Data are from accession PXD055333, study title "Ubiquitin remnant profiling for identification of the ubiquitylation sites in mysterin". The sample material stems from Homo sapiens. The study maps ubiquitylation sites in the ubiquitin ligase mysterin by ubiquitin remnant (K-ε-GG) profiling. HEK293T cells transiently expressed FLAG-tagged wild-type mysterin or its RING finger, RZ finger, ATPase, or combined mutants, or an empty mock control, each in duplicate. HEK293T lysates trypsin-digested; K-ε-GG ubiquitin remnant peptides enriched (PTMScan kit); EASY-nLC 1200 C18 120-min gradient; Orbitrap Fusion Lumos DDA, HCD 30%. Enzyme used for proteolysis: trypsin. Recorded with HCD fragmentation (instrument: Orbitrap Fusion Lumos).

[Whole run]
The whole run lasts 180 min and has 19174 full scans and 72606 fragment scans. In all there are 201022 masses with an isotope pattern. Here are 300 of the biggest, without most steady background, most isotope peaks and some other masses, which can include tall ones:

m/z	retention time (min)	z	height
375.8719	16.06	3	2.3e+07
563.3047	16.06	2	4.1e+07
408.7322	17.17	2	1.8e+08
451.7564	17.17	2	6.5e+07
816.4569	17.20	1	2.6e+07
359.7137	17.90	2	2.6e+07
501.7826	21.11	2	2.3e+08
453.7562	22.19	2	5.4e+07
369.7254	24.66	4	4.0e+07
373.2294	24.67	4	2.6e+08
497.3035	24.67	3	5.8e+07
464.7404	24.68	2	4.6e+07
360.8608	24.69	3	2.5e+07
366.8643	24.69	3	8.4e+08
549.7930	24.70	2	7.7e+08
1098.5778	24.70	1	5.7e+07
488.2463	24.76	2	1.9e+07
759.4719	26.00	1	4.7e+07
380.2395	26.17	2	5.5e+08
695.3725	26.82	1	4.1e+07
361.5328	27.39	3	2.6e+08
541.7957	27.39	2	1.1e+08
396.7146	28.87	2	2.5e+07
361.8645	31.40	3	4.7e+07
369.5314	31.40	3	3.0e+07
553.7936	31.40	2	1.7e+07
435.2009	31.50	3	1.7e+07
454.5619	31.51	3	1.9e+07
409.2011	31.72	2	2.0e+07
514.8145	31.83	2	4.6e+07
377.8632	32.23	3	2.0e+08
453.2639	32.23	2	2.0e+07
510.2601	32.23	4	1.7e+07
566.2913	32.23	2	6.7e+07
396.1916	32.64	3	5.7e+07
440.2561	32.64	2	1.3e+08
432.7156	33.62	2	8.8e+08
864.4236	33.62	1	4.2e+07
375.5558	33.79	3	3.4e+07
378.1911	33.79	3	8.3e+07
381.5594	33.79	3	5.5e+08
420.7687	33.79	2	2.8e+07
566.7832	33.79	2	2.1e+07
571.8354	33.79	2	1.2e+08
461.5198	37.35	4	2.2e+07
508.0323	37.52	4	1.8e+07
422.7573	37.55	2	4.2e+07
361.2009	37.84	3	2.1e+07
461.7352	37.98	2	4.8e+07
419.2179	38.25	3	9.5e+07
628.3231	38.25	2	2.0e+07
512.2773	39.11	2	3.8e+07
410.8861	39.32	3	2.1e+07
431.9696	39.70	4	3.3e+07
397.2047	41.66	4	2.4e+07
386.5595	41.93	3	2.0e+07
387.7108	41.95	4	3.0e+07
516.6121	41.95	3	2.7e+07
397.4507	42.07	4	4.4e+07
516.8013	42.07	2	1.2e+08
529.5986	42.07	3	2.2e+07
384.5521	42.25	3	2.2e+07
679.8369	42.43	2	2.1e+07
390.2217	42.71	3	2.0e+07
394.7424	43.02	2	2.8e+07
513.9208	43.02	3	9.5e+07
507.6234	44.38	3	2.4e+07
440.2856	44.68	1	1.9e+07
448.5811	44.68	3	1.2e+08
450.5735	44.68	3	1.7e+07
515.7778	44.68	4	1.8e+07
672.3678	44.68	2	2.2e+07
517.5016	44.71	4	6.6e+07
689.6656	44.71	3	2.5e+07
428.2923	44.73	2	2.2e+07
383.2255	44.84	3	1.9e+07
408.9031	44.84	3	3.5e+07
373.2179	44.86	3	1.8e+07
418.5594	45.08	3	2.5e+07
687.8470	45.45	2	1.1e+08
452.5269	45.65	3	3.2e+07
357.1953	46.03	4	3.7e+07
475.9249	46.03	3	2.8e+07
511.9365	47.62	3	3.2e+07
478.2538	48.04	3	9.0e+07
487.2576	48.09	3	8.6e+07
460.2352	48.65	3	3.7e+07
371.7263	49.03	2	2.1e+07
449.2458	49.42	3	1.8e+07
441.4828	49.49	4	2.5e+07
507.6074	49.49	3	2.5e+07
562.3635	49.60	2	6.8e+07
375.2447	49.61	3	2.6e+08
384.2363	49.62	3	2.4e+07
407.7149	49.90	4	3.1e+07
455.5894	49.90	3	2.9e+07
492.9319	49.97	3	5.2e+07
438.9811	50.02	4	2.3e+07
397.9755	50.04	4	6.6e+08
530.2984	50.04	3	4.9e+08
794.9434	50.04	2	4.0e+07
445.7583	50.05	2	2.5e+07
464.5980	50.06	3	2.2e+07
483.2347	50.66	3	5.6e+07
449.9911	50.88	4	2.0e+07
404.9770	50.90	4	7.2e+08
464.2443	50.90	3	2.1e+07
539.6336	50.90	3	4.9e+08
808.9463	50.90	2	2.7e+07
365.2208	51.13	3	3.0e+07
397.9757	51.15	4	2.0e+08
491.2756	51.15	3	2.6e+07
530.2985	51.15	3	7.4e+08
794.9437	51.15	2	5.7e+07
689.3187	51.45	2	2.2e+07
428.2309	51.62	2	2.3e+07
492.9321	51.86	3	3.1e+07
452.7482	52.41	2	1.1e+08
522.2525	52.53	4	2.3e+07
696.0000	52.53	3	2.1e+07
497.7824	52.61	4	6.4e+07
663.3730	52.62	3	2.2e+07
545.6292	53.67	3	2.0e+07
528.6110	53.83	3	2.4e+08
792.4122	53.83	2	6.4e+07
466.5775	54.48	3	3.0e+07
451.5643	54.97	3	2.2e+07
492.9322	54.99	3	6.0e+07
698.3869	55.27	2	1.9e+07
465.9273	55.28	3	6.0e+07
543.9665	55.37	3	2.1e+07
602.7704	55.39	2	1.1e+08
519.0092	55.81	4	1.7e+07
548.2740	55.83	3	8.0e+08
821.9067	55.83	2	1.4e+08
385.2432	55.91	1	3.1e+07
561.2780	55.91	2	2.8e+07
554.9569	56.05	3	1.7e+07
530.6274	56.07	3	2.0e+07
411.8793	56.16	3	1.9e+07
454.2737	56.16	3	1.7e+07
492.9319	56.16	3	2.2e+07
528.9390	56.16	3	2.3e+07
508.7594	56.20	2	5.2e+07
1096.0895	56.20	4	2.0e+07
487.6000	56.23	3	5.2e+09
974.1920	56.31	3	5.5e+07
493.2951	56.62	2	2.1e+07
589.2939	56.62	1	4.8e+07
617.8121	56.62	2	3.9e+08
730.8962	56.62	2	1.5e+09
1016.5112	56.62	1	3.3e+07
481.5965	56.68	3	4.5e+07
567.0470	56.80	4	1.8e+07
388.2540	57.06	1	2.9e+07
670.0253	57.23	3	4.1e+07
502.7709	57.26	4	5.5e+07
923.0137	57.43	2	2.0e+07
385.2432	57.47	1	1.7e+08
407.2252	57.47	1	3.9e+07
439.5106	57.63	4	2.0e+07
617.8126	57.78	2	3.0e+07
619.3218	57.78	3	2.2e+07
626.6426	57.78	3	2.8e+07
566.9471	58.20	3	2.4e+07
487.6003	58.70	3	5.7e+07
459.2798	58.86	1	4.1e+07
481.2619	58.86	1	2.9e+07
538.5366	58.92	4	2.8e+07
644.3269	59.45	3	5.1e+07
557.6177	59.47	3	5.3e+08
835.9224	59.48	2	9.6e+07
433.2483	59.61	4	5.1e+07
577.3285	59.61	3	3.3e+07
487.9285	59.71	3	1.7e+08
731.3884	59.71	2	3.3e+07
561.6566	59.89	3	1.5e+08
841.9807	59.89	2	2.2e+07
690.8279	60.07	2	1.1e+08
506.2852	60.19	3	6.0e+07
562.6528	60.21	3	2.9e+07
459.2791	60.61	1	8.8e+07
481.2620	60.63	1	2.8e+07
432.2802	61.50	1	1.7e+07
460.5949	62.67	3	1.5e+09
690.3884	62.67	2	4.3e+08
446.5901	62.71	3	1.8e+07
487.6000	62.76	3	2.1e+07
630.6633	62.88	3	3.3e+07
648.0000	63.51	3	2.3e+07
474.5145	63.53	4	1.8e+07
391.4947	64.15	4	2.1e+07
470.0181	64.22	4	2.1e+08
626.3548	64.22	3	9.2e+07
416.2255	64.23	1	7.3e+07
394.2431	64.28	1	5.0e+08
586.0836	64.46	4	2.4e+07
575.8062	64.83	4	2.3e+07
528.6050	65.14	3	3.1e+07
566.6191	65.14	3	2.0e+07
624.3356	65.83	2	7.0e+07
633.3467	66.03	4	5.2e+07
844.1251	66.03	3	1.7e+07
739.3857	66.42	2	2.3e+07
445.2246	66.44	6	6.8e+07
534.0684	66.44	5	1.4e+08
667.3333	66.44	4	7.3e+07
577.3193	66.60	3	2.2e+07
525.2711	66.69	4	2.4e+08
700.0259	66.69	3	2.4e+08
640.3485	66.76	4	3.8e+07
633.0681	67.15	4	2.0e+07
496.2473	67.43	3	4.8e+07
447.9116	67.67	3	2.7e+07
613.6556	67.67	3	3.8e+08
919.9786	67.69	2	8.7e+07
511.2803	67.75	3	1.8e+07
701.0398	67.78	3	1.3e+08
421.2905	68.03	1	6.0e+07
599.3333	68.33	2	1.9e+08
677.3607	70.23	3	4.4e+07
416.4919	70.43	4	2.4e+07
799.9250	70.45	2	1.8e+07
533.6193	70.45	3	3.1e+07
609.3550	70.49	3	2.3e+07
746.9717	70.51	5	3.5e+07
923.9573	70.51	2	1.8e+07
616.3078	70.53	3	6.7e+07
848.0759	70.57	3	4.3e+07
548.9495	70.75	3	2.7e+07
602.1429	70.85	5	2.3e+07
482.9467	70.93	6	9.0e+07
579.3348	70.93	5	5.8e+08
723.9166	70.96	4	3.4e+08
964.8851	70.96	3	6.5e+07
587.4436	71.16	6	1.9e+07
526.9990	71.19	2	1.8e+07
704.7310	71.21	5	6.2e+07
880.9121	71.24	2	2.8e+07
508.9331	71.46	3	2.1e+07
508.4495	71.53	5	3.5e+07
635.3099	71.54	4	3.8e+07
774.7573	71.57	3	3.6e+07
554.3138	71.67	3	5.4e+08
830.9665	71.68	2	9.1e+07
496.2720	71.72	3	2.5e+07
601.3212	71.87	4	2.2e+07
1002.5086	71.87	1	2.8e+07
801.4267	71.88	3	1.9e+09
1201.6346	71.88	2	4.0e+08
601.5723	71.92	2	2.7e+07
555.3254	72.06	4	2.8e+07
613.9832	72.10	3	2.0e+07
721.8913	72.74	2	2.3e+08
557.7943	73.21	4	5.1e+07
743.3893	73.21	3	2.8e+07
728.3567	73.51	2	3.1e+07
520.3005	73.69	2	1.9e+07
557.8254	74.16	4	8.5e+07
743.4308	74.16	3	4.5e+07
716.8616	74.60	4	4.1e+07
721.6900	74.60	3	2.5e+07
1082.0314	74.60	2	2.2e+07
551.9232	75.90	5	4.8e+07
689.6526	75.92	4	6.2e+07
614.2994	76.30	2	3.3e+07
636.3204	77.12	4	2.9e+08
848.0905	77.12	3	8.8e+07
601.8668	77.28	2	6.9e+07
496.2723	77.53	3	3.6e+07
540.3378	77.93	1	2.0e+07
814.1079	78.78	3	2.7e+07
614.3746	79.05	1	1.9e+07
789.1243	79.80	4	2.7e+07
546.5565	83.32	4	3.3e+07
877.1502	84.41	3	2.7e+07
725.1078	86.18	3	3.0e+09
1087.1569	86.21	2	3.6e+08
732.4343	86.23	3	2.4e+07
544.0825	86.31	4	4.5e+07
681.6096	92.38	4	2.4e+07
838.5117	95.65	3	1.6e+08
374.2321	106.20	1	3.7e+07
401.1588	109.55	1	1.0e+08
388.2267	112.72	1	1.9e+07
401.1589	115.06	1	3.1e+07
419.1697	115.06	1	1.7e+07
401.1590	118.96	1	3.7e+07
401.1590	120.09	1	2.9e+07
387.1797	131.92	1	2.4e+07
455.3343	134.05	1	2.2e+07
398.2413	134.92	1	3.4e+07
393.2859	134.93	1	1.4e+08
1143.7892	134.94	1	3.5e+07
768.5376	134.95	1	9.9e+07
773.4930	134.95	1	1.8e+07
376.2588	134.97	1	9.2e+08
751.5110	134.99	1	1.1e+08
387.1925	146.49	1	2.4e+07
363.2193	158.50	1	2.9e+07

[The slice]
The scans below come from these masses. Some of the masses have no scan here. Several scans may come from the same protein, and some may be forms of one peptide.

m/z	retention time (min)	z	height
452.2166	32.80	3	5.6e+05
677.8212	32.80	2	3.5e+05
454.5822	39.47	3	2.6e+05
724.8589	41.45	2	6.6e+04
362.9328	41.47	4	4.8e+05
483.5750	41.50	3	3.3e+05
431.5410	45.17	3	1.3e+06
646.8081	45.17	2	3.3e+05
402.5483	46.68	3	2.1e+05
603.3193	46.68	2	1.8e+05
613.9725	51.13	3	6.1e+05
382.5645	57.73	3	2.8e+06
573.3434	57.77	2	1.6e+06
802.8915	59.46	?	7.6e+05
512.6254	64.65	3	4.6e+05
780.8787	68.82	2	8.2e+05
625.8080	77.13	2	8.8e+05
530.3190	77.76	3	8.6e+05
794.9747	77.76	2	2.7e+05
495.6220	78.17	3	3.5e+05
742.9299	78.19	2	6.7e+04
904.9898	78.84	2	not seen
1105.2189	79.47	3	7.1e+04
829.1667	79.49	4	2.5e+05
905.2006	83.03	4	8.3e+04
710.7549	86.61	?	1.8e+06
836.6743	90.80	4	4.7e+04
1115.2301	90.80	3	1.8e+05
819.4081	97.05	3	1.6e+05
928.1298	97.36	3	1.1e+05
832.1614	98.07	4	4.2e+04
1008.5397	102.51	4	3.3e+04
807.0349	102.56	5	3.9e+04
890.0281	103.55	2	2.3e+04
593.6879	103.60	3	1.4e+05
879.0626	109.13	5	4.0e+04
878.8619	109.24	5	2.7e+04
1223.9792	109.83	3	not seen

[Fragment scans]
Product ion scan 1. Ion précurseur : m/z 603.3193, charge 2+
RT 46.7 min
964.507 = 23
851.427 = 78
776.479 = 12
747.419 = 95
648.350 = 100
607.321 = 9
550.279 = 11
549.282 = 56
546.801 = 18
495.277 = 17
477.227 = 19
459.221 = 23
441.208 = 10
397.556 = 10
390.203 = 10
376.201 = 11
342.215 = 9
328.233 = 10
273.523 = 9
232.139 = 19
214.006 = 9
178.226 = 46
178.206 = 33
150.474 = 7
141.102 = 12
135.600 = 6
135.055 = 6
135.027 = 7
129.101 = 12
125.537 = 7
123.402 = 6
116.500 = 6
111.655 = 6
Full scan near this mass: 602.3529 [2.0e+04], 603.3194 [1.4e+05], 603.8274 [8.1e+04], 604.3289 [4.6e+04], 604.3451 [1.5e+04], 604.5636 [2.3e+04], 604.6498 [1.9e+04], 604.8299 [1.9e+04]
Suggested sequence: DTK[GG]VVSMVGR, 99%
Source protein: DNA polymerase delta catalytic subunit (POLD1, P28340)
Peak annotations: [(232.139, "y2+"), (549.282, "y5+"), (648.350, "y6+"), (747.419, "y7+"), (495.277, "y8++"), (459.221, "b3+"), (441.208, "b3-H2O+"), (342.215, "internal K[GG]V")]

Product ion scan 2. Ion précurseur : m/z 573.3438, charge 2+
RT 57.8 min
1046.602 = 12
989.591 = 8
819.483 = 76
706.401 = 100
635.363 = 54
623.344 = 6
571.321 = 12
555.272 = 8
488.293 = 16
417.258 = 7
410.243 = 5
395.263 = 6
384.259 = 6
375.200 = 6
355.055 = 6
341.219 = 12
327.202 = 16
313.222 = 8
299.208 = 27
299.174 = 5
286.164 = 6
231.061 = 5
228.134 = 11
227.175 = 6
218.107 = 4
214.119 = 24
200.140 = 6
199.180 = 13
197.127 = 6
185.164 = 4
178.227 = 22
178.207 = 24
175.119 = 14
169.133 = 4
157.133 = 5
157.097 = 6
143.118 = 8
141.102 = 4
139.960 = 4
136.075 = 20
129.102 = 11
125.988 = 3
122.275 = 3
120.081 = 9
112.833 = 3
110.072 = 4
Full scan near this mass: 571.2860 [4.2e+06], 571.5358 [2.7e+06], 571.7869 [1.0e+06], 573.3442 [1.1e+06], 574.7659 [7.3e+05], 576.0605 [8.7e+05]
Suggested sequence: VGGLLAFAK[GG]R, 99%
Source protein: DNA polymerase delta catalytic subunit (POLD1, P28340)
Peak annotations: [(175.119, "y1+"), (417.258, "y2+"), (488.293, "y3+"), (635.363, "y4+"), (706.401, "y5+"), (819.483, "y6+"), (410.243, "y6++"), (989.591, "y8+"), (1046.602, "y9+"), (157.097, "b2+"), (214.119, "b3+"), (327.202, "b4+"), (129.102, "a2+"), (299.208, "a4+"), (199.180, "internal LL-CO"), (227.175, "internal LL"), (228.134, "internal GGL"), (341.219, "internal GGLL"), (120.081, "immonium F")]

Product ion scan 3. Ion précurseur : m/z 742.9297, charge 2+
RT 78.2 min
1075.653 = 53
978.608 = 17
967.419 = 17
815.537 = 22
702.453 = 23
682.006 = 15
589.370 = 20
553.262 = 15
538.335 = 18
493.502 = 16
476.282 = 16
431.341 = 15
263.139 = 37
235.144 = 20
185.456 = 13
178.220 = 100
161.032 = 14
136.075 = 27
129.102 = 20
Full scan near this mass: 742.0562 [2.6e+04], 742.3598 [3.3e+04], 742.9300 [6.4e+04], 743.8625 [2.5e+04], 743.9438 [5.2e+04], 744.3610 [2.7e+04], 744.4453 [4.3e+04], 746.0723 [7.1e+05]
Suggested sequence: VYFPYLLISK[GG]K, 98%
Source protein: DNA polymerase delta catalytic subunit (POLD1, P28340)
Peak annotations: [(476.282, "y3+"), (589.370, "y4+"), (702.453, "y5+"), (815.537, "y6+"), (978.608, "y7+"), (1075.653, "y8+"), (538.335, "y8++"), (263.139, "b2+"), (129.102, "y1-H2O+"), (235.144, "a2+"), (136.075, "immonium Y")]

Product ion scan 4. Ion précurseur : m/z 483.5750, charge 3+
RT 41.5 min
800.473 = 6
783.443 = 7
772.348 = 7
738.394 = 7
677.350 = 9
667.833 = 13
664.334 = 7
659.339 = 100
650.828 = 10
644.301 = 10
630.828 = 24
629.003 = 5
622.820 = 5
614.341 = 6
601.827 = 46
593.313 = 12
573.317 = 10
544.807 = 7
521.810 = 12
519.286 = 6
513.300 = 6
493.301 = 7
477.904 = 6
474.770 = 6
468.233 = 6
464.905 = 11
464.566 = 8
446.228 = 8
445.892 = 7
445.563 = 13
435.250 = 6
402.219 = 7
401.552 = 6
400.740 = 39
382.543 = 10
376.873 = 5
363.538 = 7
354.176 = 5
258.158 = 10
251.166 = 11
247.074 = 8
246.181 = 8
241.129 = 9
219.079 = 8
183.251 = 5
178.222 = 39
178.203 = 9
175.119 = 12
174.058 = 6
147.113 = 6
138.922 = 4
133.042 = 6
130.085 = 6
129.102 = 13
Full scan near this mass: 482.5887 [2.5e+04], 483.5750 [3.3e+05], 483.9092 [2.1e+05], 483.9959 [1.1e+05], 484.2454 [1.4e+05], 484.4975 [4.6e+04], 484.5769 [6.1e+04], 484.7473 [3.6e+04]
Suggested sequence: MDC[Carbamidomethyl]K[GG]GLEAVRR, 99%
Source protein: DNA polymerase delta catalytic subunit (POLD1, P28340)
Peak annotations: [(175.119, "y1+"), (251.166, "y4++"), (800.473, "y7+"), (400.740, "y7++"), (521.810, "y8++"), (601.827, "y9++"), (401.552, "y9+++"), (659.339, "y10++"), (247.074, "b2+"), (783.443, "y7-NH3+"), (513.300, "y8-NH3++"), (593.313, "y9-NH3++"), (650.828, "y10-NH3++"), (219.079, "a2+"), (477.904, "precursor-NH3+++"), (133.042, "immonium C(cam)")]

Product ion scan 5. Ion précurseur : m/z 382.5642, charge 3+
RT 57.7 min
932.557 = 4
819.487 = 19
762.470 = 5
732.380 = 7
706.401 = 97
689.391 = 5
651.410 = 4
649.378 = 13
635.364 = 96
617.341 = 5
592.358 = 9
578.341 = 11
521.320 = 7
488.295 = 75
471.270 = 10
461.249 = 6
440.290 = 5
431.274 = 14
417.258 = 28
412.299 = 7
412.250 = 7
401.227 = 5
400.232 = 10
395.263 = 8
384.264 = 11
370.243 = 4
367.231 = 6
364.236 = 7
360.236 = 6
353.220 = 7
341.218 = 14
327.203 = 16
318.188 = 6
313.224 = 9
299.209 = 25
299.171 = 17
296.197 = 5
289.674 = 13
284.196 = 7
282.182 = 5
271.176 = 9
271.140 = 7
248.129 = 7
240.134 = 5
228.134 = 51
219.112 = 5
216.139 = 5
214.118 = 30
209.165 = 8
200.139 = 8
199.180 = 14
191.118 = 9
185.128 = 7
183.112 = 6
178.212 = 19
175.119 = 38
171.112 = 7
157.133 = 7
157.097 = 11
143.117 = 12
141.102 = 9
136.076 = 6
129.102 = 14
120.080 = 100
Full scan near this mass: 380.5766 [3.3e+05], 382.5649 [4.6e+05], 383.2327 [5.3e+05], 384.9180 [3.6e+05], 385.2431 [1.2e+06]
Same neutral mass as scan 2, in a different charge state and at about the same time. The peaks in common include that scan's b3+, b4+, y1+, y2+, y3+, y4+, y5+ and y6+.
Suggested sequence: VGGLLAFAK[GG]R, 99%
Source protein: DNA polymerase delta catalytic subunit (POLD1, P28340)
Peak annotations: [(175.119, "y1+"), (417.258, "y2+"), (488.295, "y3+"), (635.364, "y4+"), (318.188, "y4++"), (706.401, "y5+"), (819.487, "y6+"), (932.557, "y7+"), (157.097, "b2+"), (214.118, "b3+"), (327.203, "b4+"), (440.290, "b5+"), (400.232, "y2-NH3+"), (471.270, "y3-NH3+"), (129.102, "a2+"), (299.209, "a4+"), (143.117, "internal GL-CO"), (157.133, "internal LA-CO"), (171.112, "internal GL"), (185.128, "internal LA"), (191.118, "internal AF-CO"), (219.112, "internal AF"), (228.134, "internal GGL"), (284.196, "internal GLL"), (341.218, "internal GGLL"), (461.249, "internal FAK[GG]"), (120.080, "immonium F")]

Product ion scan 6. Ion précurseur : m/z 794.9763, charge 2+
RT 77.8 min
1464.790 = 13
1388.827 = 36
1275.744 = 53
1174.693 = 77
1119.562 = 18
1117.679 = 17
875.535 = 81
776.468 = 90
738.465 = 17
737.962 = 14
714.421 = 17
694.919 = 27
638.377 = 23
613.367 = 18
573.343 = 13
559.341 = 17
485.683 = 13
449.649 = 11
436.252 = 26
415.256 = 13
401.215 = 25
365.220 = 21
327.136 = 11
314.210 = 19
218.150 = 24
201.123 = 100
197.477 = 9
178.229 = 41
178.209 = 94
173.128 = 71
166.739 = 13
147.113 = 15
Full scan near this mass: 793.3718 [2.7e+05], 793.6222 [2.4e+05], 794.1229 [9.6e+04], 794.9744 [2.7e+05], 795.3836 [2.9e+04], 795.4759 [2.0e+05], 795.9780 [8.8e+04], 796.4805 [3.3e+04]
Suggested sequence: TVLTGK[GG]VGGLLAFAK, 99%
Source protein: DNA polymerase delta catalytic subunit (POLD1, P28340)
Peak annotations: [(147.113, "y1+"), (218.150, "y2+"), (365.220, "y3+"), (436.252, "y4+"), (776.468, "y8+"), (875.535, "y9+"), (1117.679, "y10+"), (559.341, "y10++"), (1174.693, "y11+"), (1275.744, "y12+"), (638.377, "y12++"), (1388.827, "y13+"), (694.919, "y13++"), (201.123, "b2+"), (314.210, "b3+"), (415.256, "b4+"), (714.421, "b6+"), (173.128, "a2+"), (401.215, "internal TGK[GG]")]

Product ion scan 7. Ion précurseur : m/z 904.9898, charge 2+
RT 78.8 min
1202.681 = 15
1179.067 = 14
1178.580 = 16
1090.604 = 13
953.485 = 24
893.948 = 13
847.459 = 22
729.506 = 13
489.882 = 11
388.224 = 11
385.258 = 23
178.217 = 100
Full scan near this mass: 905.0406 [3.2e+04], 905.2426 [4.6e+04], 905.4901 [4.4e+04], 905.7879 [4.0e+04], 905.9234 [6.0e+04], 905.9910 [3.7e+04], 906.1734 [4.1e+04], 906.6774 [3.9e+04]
Suggested sequence: LAVYC[Carbamidomethyl]LK[GG]DAYLPLR, 60%
Source protein: DNA polymerase delta catalytic subunit (POLD1, P28340), if the peptide is right
Peak annotations: [(385.258, "y3+"), (847.459, "y7+"), (1202.681, "y9+")]

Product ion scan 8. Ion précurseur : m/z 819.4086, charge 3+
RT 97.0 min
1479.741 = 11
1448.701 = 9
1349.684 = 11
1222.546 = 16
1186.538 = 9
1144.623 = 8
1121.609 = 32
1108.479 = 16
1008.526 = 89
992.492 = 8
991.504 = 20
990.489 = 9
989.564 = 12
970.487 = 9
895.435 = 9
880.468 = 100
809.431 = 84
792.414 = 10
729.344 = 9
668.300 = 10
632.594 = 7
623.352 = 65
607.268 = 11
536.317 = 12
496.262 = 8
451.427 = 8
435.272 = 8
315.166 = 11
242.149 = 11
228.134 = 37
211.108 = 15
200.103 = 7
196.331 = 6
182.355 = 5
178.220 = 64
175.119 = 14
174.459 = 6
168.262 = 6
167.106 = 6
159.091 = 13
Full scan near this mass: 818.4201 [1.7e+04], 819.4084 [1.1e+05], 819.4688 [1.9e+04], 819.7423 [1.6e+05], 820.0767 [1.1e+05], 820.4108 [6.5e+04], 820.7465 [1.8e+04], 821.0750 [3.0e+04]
Suggested sequence: VQSYEK[GG]EEDLLQAWSTFIR, 99%
Source protein: DNA polymerase delta catalytic subunit (POLD1, P28340)
Peak annotations: [(175.119, "y1+"), (435.272, "y3+"), (536.317, "y4+"), (623.352, "y5+"), (809.431, "y6+"), (880.468, "y7+"), (1008.526, "y8+"), (1121.609, "y9+"), (228.134, "b2+"), (315.166, "b3+"), (607.268, "b5+"), (668.300, "b10++"), (1448.701, "b11+"), (792.414, "y6-NH3+"), (991.504, "y8-NH3+"), (211.108, "b2-NH3+"), (200.103, "internal QA"), (242.149, "internal LQ"), (159.091, "immonium W")]

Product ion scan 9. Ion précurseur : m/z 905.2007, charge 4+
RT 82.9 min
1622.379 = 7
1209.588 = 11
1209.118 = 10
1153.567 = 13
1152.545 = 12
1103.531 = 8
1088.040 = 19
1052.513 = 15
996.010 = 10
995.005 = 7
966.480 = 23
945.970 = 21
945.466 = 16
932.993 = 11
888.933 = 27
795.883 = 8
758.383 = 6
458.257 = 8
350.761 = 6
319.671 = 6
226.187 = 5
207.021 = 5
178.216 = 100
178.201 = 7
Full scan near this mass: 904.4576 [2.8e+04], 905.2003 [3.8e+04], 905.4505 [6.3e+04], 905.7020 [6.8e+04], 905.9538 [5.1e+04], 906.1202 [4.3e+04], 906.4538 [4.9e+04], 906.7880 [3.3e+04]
Suggested sequence: LK[GG]EKATQC[Carbamidomethyl]QLEADVLWSDVVSHPPEGPWQR, 45%; else LKEK[GG]ATQC[Carbamidomethyl]QLEADVLWSDVVSHPPEGPWQR, 45%
The doubt is over which residue is modified.
Source protein: DNA polymerase delta catalytic subunit (POLD1, P28340)
Peak annotations for the first candidate: [(966.480, "y8+"), (1103.531, "y9+"), (795.883, "y14++"), (888.933, "y15++"), (945.466, "y16++"), (995.005, "y17++"), (1052.513, "y18++"), (1088.040, "y19++"), (1152.545, "y20++"), (1209.118, "y21++"), (945.970, "y16++ 13C")]

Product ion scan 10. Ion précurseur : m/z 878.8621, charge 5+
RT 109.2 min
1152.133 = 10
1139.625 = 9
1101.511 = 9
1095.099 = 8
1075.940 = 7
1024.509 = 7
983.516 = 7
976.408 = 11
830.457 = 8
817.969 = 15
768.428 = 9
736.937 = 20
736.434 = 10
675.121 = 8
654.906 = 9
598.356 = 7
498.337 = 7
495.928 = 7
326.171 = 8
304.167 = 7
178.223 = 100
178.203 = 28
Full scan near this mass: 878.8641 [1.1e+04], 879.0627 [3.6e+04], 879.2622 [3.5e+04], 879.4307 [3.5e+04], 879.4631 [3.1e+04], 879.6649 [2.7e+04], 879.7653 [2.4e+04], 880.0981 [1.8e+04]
Suggested sequence: GVAAYMK[GG]SEDPLFVLEHSLPIDTQYYLEQQLAKPLLR, 60%
Source protein: DNA polymerase delta catalytic subunit (POLD1, P28340), if the peptide is right
Peak annotations: [(498.337, "y4+"), (598.356, "y10++"), (654.906, "y11++"), (736.434, "y12++"), (817.969, "y13++"), (1095.099, "y18++")]

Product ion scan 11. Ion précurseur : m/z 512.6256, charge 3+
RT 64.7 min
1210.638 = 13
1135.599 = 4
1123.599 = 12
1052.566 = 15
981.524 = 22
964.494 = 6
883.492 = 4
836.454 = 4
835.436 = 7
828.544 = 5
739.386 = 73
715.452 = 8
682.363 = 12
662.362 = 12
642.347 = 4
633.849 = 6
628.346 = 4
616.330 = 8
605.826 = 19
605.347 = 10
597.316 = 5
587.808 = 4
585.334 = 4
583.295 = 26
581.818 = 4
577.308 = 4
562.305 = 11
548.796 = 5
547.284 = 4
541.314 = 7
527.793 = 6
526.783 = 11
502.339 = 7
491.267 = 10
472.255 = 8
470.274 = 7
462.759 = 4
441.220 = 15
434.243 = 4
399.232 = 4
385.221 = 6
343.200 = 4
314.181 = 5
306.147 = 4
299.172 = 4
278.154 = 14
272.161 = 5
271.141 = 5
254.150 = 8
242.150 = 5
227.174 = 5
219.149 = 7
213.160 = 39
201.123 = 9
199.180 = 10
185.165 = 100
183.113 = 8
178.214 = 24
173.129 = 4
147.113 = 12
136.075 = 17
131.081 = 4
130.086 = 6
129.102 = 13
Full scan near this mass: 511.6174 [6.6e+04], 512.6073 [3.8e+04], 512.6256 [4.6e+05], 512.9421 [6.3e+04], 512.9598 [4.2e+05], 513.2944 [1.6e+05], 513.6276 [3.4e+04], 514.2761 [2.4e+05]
Suggested sequence: VIISAAK[GG]GVAAYMK, 99%
Source protein: DNA polymerase delta catalytic subunit (POLD1, P28340)
Peak annotations: [(147.113, "y1+"), (278.154, "y2+"), (441.220, "y3+"), (583.295, "y5+"), (682.363, "y6+"), (739.386, "y7+"), (981.524, "y8+"), (491.267, "y8++"), (1052.566, "y9+"), (526.783, "y9++"), (1123.599, "y10+"), (562.305, "y10++"), (1210.638, "y11+"), (605.826, "y11++"), (662.362, "y12++"), (213.160, "b2+"), (129.102, "y1-H2O+"), (130.086, "y1-NH3+"), (964.494, "y8-NH3+"), (185.165, "a2+"), (173.129, "internal IS-CO"), (183.113, "internal IS-H2O"), (201.123, "internal IS"), (242.150, "internal VAA"), (254.150, "internal ISA-H2O"), (272.161, "internal ISA"), (299.172, "internal GVAA"), (306.147, "internal AAY"), (343.200, "internal ISAA"), (385.221, "internal AAK[GG]"), (470.274, "internal AK[GG]GV"), (472.255, "internal SAAK[GG]"), (136.075, "immonium Y")]

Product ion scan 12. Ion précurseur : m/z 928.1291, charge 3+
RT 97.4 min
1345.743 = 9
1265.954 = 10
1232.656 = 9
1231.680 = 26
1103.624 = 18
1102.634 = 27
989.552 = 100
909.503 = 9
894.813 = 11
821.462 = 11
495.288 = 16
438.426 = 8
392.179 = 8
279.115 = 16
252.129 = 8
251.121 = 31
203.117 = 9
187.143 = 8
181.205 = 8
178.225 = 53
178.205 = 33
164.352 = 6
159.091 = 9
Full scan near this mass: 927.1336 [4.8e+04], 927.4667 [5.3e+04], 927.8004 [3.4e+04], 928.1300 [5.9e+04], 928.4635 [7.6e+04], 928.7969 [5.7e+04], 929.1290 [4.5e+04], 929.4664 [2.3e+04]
Suggested sequence: FMVDTDIVGC[Carbamidomethyl]NWLELPAGK[GG]YALR, 60%
Source protein: DNA polymerase delta catalytic subunit (POLD1, P28340), if the peptide is right
Peak annotations: [(821.462, "y6+"), (989.552, "y8+"), (1102.634, "y9+"), (1231.680, "y10+"), (279.115, "b2+"), (251.121, "a2+"), (159.091, "immonium W")]

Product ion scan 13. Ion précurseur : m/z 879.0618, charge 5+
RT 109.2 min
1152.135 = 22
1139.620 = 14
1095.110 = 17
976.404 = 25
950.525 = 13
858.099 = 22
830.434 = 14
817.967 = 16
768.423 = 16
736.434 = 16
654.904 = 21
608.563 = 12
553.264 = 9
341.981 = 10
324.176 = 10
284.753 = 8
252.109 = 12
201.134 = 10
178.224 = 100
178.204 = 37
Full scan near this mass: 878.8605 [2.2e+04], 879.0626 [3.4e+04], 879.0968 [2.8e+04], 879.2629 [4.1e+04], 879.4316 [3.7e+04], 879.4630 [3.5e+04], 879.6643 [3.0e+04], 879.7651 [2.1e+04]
Suggested sequence: GVAAYMK[GG]SEDPLFVLEHSLPIDTQYYLEQQLAKPLLR isolated at M+1, 60%
Source protein: DNA polymerase delta catalytic subunit (POLD1, P28340), if the peptide is right
Peak annotations: [(654.904, "y11++"), (736.434, "y12++"), (817.967, "y13++"), (1095.110, "y18++")]

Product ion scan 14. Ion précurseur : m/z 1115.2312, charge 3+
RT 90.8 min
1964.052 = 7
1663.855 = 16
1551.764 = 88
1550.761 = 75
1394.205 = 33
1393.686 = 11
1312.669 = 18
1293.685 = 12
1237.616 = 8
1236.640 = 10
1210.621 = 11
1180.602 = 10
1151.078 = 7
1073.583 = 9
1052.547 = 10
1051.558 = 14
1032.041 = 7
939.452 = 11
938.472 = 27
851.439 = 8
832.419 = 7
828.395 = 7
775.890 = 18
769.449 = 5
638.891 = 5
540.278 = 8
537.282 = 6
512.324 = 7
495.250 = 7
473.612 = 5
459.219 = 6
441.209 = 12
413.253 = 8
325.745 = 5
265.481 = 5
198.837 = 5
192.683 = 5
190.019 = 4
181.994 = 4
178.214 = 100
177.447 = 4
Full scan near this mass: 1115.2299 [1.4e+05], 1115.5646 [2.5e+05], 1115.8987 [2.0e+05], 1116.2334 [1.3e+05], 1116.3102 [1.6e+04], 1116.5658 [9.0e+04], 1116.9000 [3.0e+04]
Suggested sequence: VSANSVYGFTGAQVGK[GG]LPC[Carbamidomethyl]LEISQSVTGFGR, 90%
Source protein: DNA polymerase delta catalytic subunit (POLD1, P28340)
Peak annotations: [(537.282, "y5+"), (851.439, "y8+"), (938.472, "y9+"), (1051.558, "y10+"), (1180.602, "y11+"), (1293.685, "y12+"), (1550.761, "y14+"), (775.890, "y14++"), (1663.855, "y15+"), (459.219, "b5+"), (1151.078, "y21-NH3++"), (441.209, "b5-H2O+"), (540.278, "b6-H2O+"), (413.253, "internal GK[GG]L"), (512.324, "internal VGK[GG]L"), (1551.764, "y14+ 13C")]

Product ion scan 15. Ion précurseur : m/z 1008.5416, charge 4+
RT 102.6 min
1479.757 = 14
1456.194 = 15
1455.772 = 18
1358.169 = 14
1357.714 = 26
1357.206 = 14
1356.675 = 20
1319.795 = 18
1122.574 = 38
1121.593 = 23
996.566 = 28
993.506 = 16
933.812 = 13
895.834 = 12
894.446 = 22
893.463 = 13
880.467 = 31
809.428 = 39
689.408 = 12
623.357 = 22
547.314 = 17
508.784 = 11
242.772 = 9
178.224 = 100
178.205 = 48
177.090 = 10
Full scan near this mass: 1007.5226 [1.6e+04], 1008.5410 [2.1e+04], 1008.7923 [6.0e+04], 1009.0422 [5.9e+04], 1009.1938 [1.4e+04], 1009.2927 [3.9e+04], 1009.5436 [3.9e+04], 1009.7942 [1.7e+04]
Suggested sequence: LALTLRPC[Carbamidomethyl]APILGAK[GG]VQSYEKEEDLLQAWSTFIR, 35%; else LALTLRPC[Carbamidomethyl]APILGAKVQSYEK[GG]EEDLLQAWSTFIR, 25%
The doubt is over which residue is modified.
Source protein: DNA polymerase delta catalytic subunit (POLD1, P28340), if the peptide is right
Peak annotations for the first candidate: [(623.357, "y5+"), (809.428, "y6+"), (880.467, "y7+"), (1356.675, "y22++"), (996.566, "b9+"), (547.314, "b10++"), (1319.795, "b12+"), (1455.772, "b25++")]

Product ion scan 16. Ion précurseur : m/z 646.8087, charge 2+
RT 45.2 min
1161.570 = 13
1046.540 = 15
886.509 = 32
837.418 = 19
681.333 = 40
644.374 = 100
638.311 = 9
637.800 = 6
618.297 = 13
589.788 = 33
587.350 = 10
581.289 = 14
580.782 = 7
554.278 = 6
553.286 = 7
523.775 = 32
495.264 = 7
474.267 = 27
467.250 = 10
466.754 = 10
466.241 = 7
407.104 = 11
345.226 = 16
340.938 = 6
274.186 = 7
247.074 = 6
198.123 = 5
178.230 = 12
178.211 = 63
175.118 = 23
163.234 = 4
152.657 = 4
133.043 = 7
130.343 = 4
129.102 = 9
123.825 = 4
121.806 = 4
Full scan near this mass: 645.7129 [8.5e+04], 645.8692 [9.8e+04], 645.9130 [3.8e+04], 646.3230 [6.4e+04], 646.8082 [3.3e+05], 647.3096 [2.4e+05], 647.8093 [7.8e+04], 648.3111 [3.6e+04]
Relative to scan 4, the neutral mass is about 156.10 Da lighter. Recurring here: scan 4's b2+ and y1+. Shifted by that mass, divided by the ion's charge: that scan's y7+ to 644.374 (y6+ here), y9++ to 523.775 (y8++ here), y10++ to 581.289 (y9++ here).
Suggested sequence: MDC[Carbamidomethyl]K[GG]GLEAVR, 99%
Source protein: DNA polymerase delta catalytic subunit (POLD1, P28340)
Peak annotations: [(175.118, "y1+"), (274.186, "y2+"), (345.226, "y3+"), (474.267, "y4+"), (587.350, "y5+"), (644.374, "y6+"), (886.509, "y7+"), (1046.540, "y8+"), (523.775, "y8++"), (1161.570, "y9+"), (581.289, "y9++"), (247.074, "b2+"), (407.104, "b3+"), (637.800, "precursor-H2O++"), (133.043, "immonium C(cam)")]

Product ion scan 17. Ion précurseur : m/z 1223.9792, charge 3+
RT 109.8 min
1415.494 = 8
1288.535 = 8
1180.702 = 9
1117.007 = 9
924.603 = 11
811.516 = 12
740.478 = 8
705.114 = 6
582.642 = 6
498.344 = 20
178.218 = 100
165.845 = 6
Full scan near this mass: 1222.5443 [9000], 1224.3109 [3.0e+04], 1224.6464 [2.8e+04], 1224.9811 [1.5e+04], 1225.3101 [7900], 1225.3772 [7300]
Suggested sequence: SEDPLFVLEHSLPIDTQYYLEQQLAK[GG]PLLR, 60%
Source protein: DNA polymerase delta catalytic subunit (POLD1, P28340), if the peptide is right
Peak annotations: [(498.344, "y4+"), (740.478, "y5+"), (811.516, "y6+"), (924.603, "y7+"), (1180.702, "y9+")]

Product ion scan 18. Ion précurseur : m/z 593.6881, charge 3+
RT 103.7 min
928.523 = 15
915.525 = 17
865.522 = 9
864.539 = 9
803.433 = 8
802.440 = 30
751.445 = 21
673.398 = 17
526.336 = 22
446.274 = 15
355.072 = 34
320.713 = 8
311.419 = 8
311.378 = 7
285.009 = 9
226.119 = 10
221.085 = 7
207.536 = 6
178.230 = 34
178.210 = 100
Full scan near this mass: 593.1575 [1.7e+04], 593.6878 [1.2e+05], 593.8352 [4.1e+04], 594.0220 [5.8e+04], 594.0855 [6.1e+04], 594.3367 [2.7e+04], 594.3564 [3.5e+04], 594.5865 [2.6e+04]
Suggested sequence: K[GG]GLLPQILENLLSAR, 90%
Source protein: DNA polymerase delta catalytic subunit (POLD1, P28340)
Peak annotations: [(446.274, "y4+"), (673.398, "y6+"), (802.440, "y7+"), (915.525, "y8+"), (526.336, "b4+"), (751.445, "b6+")]

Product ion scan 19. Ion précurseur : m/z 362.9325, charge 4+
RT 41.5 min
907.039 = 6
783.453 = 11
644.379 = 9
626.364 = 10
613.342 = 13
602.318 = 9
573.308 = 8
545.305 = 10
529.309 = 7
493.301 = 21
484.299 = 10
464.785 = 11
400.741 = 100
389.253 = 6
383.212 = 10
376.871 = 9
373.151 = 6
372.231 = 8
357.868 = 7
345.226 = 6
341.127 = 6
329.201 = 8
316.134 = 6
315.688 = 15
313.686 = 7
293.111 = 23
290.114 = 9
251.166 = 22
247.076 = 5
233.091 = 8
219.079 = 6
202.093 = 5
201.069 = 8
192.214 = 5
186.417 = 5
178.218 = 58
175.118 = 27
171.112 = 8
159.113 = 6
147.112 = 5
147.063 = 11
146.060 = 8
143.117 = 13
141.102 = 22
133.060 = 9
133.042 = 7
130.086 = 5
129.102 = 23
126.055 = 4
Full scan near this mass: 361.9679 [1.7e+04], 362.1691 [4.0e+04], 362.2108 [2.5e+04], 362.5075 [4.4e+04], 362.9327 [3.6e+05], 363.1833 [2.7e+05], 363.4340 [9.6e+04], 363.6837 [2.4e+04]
Same neutral mass as scan 4, at another charge and at about the same time. The peaks in common include scan 4's b2+, y1+, y4++ and y7++.
Suggested sequence: MDC[Carbamidomethyl]K[GG]GLEAVRR, 99%
Source protein: DNA polymerase delta catalytic subunit (POLD1, P28340)
Peak annotations: [(175.118, "y1+"), (251.166, "y4++"), (315.688, "y5++"), (372.231, "y6++"), (400.741, "y7++"), (247.076, "b2+"), (484.299, "y4-NH3+"), (613.342, "y5-NH3+"), (783.453, "y7-NH3+"), (219.079, "a2+"), (133.042, "immonium C(cam)")]

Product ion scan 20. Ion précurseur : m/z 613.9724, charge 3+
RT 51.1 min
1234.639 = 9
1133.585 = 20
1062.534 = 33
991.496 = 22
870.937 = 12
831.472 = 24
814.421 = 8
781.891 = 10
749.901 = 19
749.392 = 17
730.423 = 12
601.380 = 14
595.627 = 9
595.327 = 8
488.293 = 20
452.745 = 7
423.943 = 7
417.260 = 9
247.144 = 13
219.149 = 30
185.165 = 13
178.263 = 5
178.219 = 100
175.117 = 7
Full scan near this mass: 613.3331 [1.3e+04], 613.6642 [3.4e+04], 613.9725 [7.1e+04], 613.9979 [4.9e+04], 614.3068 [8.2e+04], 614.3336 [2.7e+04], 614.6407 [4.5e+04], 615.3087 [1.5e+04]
Suggested sequence: VFSANSTAAC[Carbamidomethyl]TELAK[GG]R, 99%
Source protein: Phosphoribosyl pyrophosphate synthase-associated protein 1 (PRPSAP1, Q14558)
Peak annotations: [(175.117, "y1+"), (417.260, "y2+"), (488.293, "y3+"), (601.380, "y4+"), (730.423, "y5+"), (831.472, "y6+"), (991.496, "y7+"), (1062.534, "y8+"), (1133.585, "y9+"), (1234.639, "y10+"), (870.937, "y15++"), (247.144, "b2+"), (219.149, "a2+")]

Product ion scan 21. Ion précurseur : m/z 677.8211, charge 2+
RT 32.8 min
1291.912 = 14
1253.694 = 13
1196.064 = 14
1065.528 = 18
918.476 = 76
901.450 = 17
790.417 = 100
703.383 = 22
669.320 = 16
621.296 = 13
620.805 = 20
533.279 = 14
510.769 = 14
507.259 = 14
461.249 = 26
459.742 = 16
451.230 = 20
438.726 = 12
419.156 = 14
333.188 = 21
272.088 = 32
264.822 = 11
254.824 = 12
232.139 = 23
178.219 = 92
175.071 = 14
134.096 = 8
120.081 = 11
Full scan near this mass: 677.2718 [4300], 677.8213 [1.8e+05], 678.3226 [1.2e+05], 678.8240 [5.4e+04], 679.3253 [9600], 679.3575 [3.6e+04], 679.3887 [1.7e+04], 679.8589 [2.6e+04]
Suggested sequence: DSSFQSK[GG]QTGR, 99%
Source protein: DNA polymerase delta catalytic subunit (POLD1, P28340)
Peak annotations: [(232.139, "y2+"), (333.188, "y3+"), (461.249, "y4+"), (703.383, "y5+"), (790.417, "y6+"), (918.476, "y7+"), (459.742, "y7++"), (533.279, "y8++"), (901.450, "y7-NH3+"), (451.230, "y7-NH3++"), (272.088, "b3-H2O+"), (419.156, "b4-H2O+"), (175.071, "a2+"), (120.081, "immonium F")]

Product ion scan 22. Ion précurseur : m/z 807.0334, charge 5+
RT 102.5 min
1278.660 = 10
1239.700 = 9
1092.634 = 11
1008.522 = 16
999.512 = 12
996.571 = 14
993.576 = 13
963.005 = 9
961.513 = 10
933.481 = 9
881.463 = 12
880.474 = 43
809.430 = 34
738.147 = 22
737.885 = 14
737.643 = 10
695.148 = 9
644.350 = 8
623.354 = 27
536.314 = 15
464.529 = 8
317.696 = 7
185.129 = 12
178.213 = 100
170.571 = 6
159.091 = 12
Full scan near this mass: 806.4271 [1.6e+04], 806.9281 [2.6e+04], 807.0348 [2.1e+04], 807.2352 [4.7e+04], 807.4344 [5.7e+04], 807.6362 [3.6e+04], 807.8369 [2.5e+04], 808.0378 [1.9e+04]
Suggested sequence: LALTLRPC[Carbamidomethyl]APILGAK[GG]VQSYEKEEDLLQAWSTFIR, 35%; else LALTLRPC[Carbamidomethyl]APILGAKVQSYEK[GG]EEDLLQAWSTFIR, 25%
The doubt is over which residue is modified.
Source protein: DNA polymerase delta catalytic subunit (POLD1, P28340), if the peptide is right
Peak annotations for the first candidate: [(536.314, "y4+"), (623.354, "y5+"), (809.430, "y6+"), (880.474, "y7+"), (1008.522, "y8+"), (185.129, "b2+"), (996.571, "b9+"), (993.576, "b18-H2O++"), (159.091, "immonium W")]

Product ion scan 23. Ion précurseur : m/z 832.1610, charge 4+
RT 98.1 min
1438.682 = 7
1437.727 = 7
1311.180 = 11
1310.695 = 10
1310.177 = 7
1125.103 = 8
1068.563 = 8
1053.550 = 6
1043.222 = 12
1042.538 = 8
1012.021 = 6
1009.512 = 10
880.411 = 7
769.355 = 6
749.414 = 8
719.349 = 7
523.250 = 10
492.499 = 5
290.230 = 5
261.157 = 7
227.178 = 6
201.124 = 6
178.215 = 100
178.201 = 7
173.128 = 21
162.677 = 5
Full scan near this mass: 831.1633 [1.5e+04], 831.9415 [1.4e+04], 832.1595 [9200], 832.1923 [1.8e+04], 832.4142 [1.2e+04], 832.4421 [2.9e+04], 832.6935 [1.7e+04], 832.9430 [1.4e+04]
Suggested sequence: not identified

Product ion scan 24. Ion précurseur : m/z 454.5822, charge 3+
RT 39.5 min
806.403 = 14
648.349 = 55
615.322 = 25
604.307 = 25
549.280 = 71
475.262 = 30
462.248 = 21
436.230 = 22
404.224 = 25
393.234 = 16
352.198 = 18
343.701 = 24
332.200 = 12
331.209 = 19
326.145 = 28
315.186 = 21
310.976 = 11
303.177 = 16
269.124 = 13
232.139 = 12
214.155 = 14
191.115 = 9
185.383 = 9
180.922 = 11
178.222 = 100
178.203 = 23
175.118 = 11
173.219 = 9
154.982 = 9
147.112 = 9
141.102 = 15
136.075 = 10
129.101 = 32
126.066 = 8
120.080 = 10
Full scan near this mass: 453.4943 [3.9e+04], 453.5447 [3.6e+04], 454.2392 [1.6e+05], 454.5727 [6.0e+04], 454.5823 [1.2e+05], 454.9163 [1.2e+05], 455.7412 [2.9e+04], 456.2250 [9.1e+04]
Relative to scan 1, this peptide measures about 156.10 Da heavier. Recurring here: scan 1's y2+, y5+ and y6+. Moved by the same mass: scan 1's b3+ to 615.322 (b4+ here).
Suggested sequence: RDTK[GG]VVSMVGR, 99%
Source protein: DNA polymerase delta catalytic subunit (POLD1, P28340)
Peak annotations: [(175.118, "y1+"), (232.139, "y2+"), (331.209, "y3+"), (462.248, "y4+"), (549.280, "y5+"), (648.349, "y6+"), (615.322, "b4+")]

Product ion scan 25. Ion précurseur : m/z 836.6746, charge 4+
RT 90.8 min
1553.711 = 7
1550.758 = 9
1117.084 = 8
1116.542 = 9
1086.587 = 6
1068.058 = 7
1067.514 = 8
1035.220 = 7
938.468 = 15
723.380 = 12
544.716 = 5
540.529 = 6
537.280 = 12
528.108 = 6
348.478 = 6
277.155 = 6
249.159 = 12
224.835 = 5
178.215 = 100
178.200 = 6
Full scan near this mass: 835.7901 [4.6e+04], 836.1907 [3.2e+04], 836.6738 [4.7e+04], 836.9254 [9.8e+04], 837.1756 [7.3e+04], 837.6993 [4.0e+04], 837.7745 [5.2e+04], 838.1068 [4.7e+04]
The same neutral mass as scan 14, in a different charge state and at about the same time. Recurring here: scan 14's y5+, y9+ and y14+.
Suggested sequence: VSANSVYGFTGAQVGK[GG]LPC[Carbamidomethyl]LEISQSVTGFGR, 60%
Source protein: DNA polymerase delta catalytic subunit (POLD1, P28340), if the peptide is right
Peak annotations: [(537.280, "y5+"), (723.380, "y7+"), (938.468, "y9+"), (1550.758, "y14+")]

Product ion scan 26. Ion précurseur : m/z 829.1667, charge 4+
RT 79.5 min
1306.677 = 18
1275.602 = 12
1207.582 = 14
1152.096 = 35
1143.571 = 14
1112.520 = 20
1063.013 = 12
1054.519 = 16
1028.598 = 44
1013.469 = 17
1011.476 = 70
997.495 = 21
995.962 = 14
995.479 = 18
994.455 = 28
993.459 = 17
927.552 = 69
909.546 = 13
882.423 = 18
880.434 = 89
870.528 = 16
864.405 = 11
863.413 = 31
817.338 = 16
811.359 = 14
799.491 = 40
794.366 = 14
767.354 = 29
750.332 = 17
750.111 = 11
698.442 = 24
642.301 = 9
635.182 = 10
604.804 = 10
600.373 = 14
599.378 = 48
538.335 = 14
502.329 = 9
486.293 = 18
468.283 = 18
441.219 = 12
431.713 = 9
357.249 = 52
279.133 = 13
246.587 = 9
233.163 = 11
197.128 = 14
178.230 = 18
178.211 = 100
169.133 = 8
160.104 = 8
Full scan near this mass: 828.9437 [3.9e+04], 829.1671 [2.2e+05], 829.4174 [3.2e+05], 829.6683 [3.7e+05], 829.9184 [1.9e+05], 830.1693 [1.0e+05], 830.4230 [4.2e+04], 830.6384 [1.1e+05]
Suggested sequence: QAMHEGLLMPVVK[GG]SEGGEDYTGATVIEPLK, 90%
Source protein: DNA polymerase delta catalytic subunit (POLD1, P28340)
Peak annotations: [(357.249, "y3+"), (486.293, "y4+"), (599.378, "y5+"), (698.442, "y6+"), (799.491, "y7+"), (870.528, "y8+"), (927.552, "y9+"), (1028.598, "y10+"), (1152.096, "y21++"), (767.354, "b7+"), (880.434, "b8+"), (1011.476, "b9+"), (1207.582, "b11+"), (1306.677, "b12+"), (468.283, "y4-H2O+"), (909.546, "y9-H2O+"), (1143.571, "y21-NH3++"), (750.332, "b7-NH3+"), (863.413, "b8-NH3+"), (431.713, "b8-H2O++"), (993.459, "b9-H2O+"), (994.455, "b9-NH3+"), (995.479, "b18-H2O++"), (995.962, "b18-NH3++"), (169.133, "internal PV-CO"), (197.128, "internal PV"), (538.335, "internal PVVK[GG]")]

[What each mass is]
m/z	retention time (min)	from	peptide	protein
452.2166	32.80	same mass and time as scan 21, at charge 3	DSSFQSK[GG]QTGR	POLD1
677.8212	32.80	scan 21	DSSFQSK[GG]QTGR	POLD1
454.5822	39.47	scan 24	RDTK[GG]VVSMVGR	POLD1
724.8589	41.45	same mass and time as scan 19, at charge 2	MDC[Carbamidomethyl]K[GG]GLEAVRR	POLD1
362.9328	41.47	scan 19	MDC[Carbamidomethyl]K[GG]GLEAVRR	POLD1
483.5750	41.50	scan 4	MDC[Carbamidomethyl]K[GG]GLEAVRR	POLD1
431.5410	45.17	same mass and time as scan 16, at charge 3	MDC[Carbamidomethyl]K[GG]GLEAVR	POLD1
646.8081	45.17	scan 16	MDC[Carbamidomethyl]K[GG]GLEAVR	POLD1
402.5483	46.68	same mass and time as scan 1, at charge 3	DTK[GG]VVSMVGR	POLD1
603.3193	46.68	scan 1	DTK[GG]VVSMVGR	POLD1
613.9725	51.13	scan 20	VFSANSTAAC[Carbamidomethyl]TELAK[GG]R	PRPSAP1
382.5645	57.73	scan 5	VGGLLAFAK[GG]R	POLD1
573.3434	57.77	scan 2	VGGLLAFAK[GG]R	POLD1
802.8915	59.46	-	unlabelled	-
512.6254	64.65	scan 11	VIISAAK[GG]GVAAYMK	POLD1
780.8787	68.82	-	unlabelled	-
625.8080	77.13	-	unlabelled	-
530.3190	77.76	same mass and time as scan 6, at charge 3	TVLTGK[GG]VGGLLAFAK	POLD1
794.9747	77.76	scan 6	TVLTGK[GG]VGGLLAFAK	POLD1
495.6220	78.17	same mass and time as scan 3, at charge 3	VYFPYLLISK[GG]K	POLD1
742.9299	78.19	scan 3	VYFPYLLISK[GG]K	POLD1
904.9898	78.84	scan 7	LAVYC[Carbamidomethyl]LK[GG]DAYLPLR (uncertain)	POLD1, if the peptide is right
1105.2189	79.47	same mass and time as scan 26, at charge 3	QAMHEGLLMPVVK[GG]SEGGEDYTGATVIEPLK	POLD1
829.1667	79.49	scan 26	QAMHEGLLMPVVK[GG]SEGGEDYTGATVIEPLK	POLD1
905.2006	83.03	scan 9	LK[GG]EKATQC[Carbamidomethyl]QLEADVLWSDVVSHPPEGPWQR (site uncertain)	POLD1
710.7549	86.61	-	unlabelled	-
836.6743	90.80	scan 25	VSANSVYGFTGAQVGK[GG]LPC[Carbamidomethyl]LEISQSVTGFGR (uncertain)	POLD1, if the peptide is right
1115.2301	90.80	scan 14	VSANSVYGFTGAQVGK[GG]LPC[Carbamidomethyl]LEISQSVTGFGR	POLD1
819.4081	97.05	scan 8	VQSYEK[GG]EEDLLQAWSTFIR	POLD1
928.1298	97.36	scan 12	FMVDTDIVGC[Carbamidomethyl]NWLELPAGK[GG]YALR (uncertain)	POLD1, if the peptide is right
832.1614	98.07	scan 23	unlabelled	-
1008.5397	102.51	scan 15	LALTLRPC[Carbamidomethyl]APILGAK[GG]VQSYEKEEDLLQAWSTFIR (only a guess)	POLD1, if the peptide is right
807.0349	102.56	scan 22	LALTLRPC[Carbamidomethyl]APILGAK[GG]VQSYEKEEDLLQAWSTFIR (only a guess)	POLD1, if the peptide is right
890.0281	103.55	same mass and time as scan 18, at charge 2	K[GG]GLLPQILENLLSAR	POLD1
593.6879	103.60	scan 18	K[GG]GLLPQILENLLSAR	POLD1
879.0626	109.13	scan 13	GVAAYMK[GG]SEDPLFVLEHSLPIDTQYYLEQQLAKPLLR isolated at M+1 (uncertain)	POLD1, if the peptide is right
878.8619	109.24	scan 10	GVAAYMK[GG]SEDPLFVLEHSLPIDTQYYLEQQLAKPLLR (uncertain)	POLD1, if the peptide is right
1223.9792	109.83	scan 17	SEDPLFVLEHSLPIDTQYYLEQQLAK[GG]PLLR (uncertain)	POLD1, if the peptide is right

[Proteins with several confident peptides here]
- Scans 1, 2, 3, 4, 5, 6, 8, 9, 11, 14, 16, 18, 19, 21, 24 and 26: 14 peptides of DNA polymerase delta catalytic subunit (POLD1, P28340). These scans cover residues 277-306, 368-386, 433-454, 562-591, 653-667, 695-725, 797-807, 824-834, 925-938 and 993-1008 of its 1107 residues. Scans 7, 10, 12, 13, 15, 17, 22 and 25 may belong here too.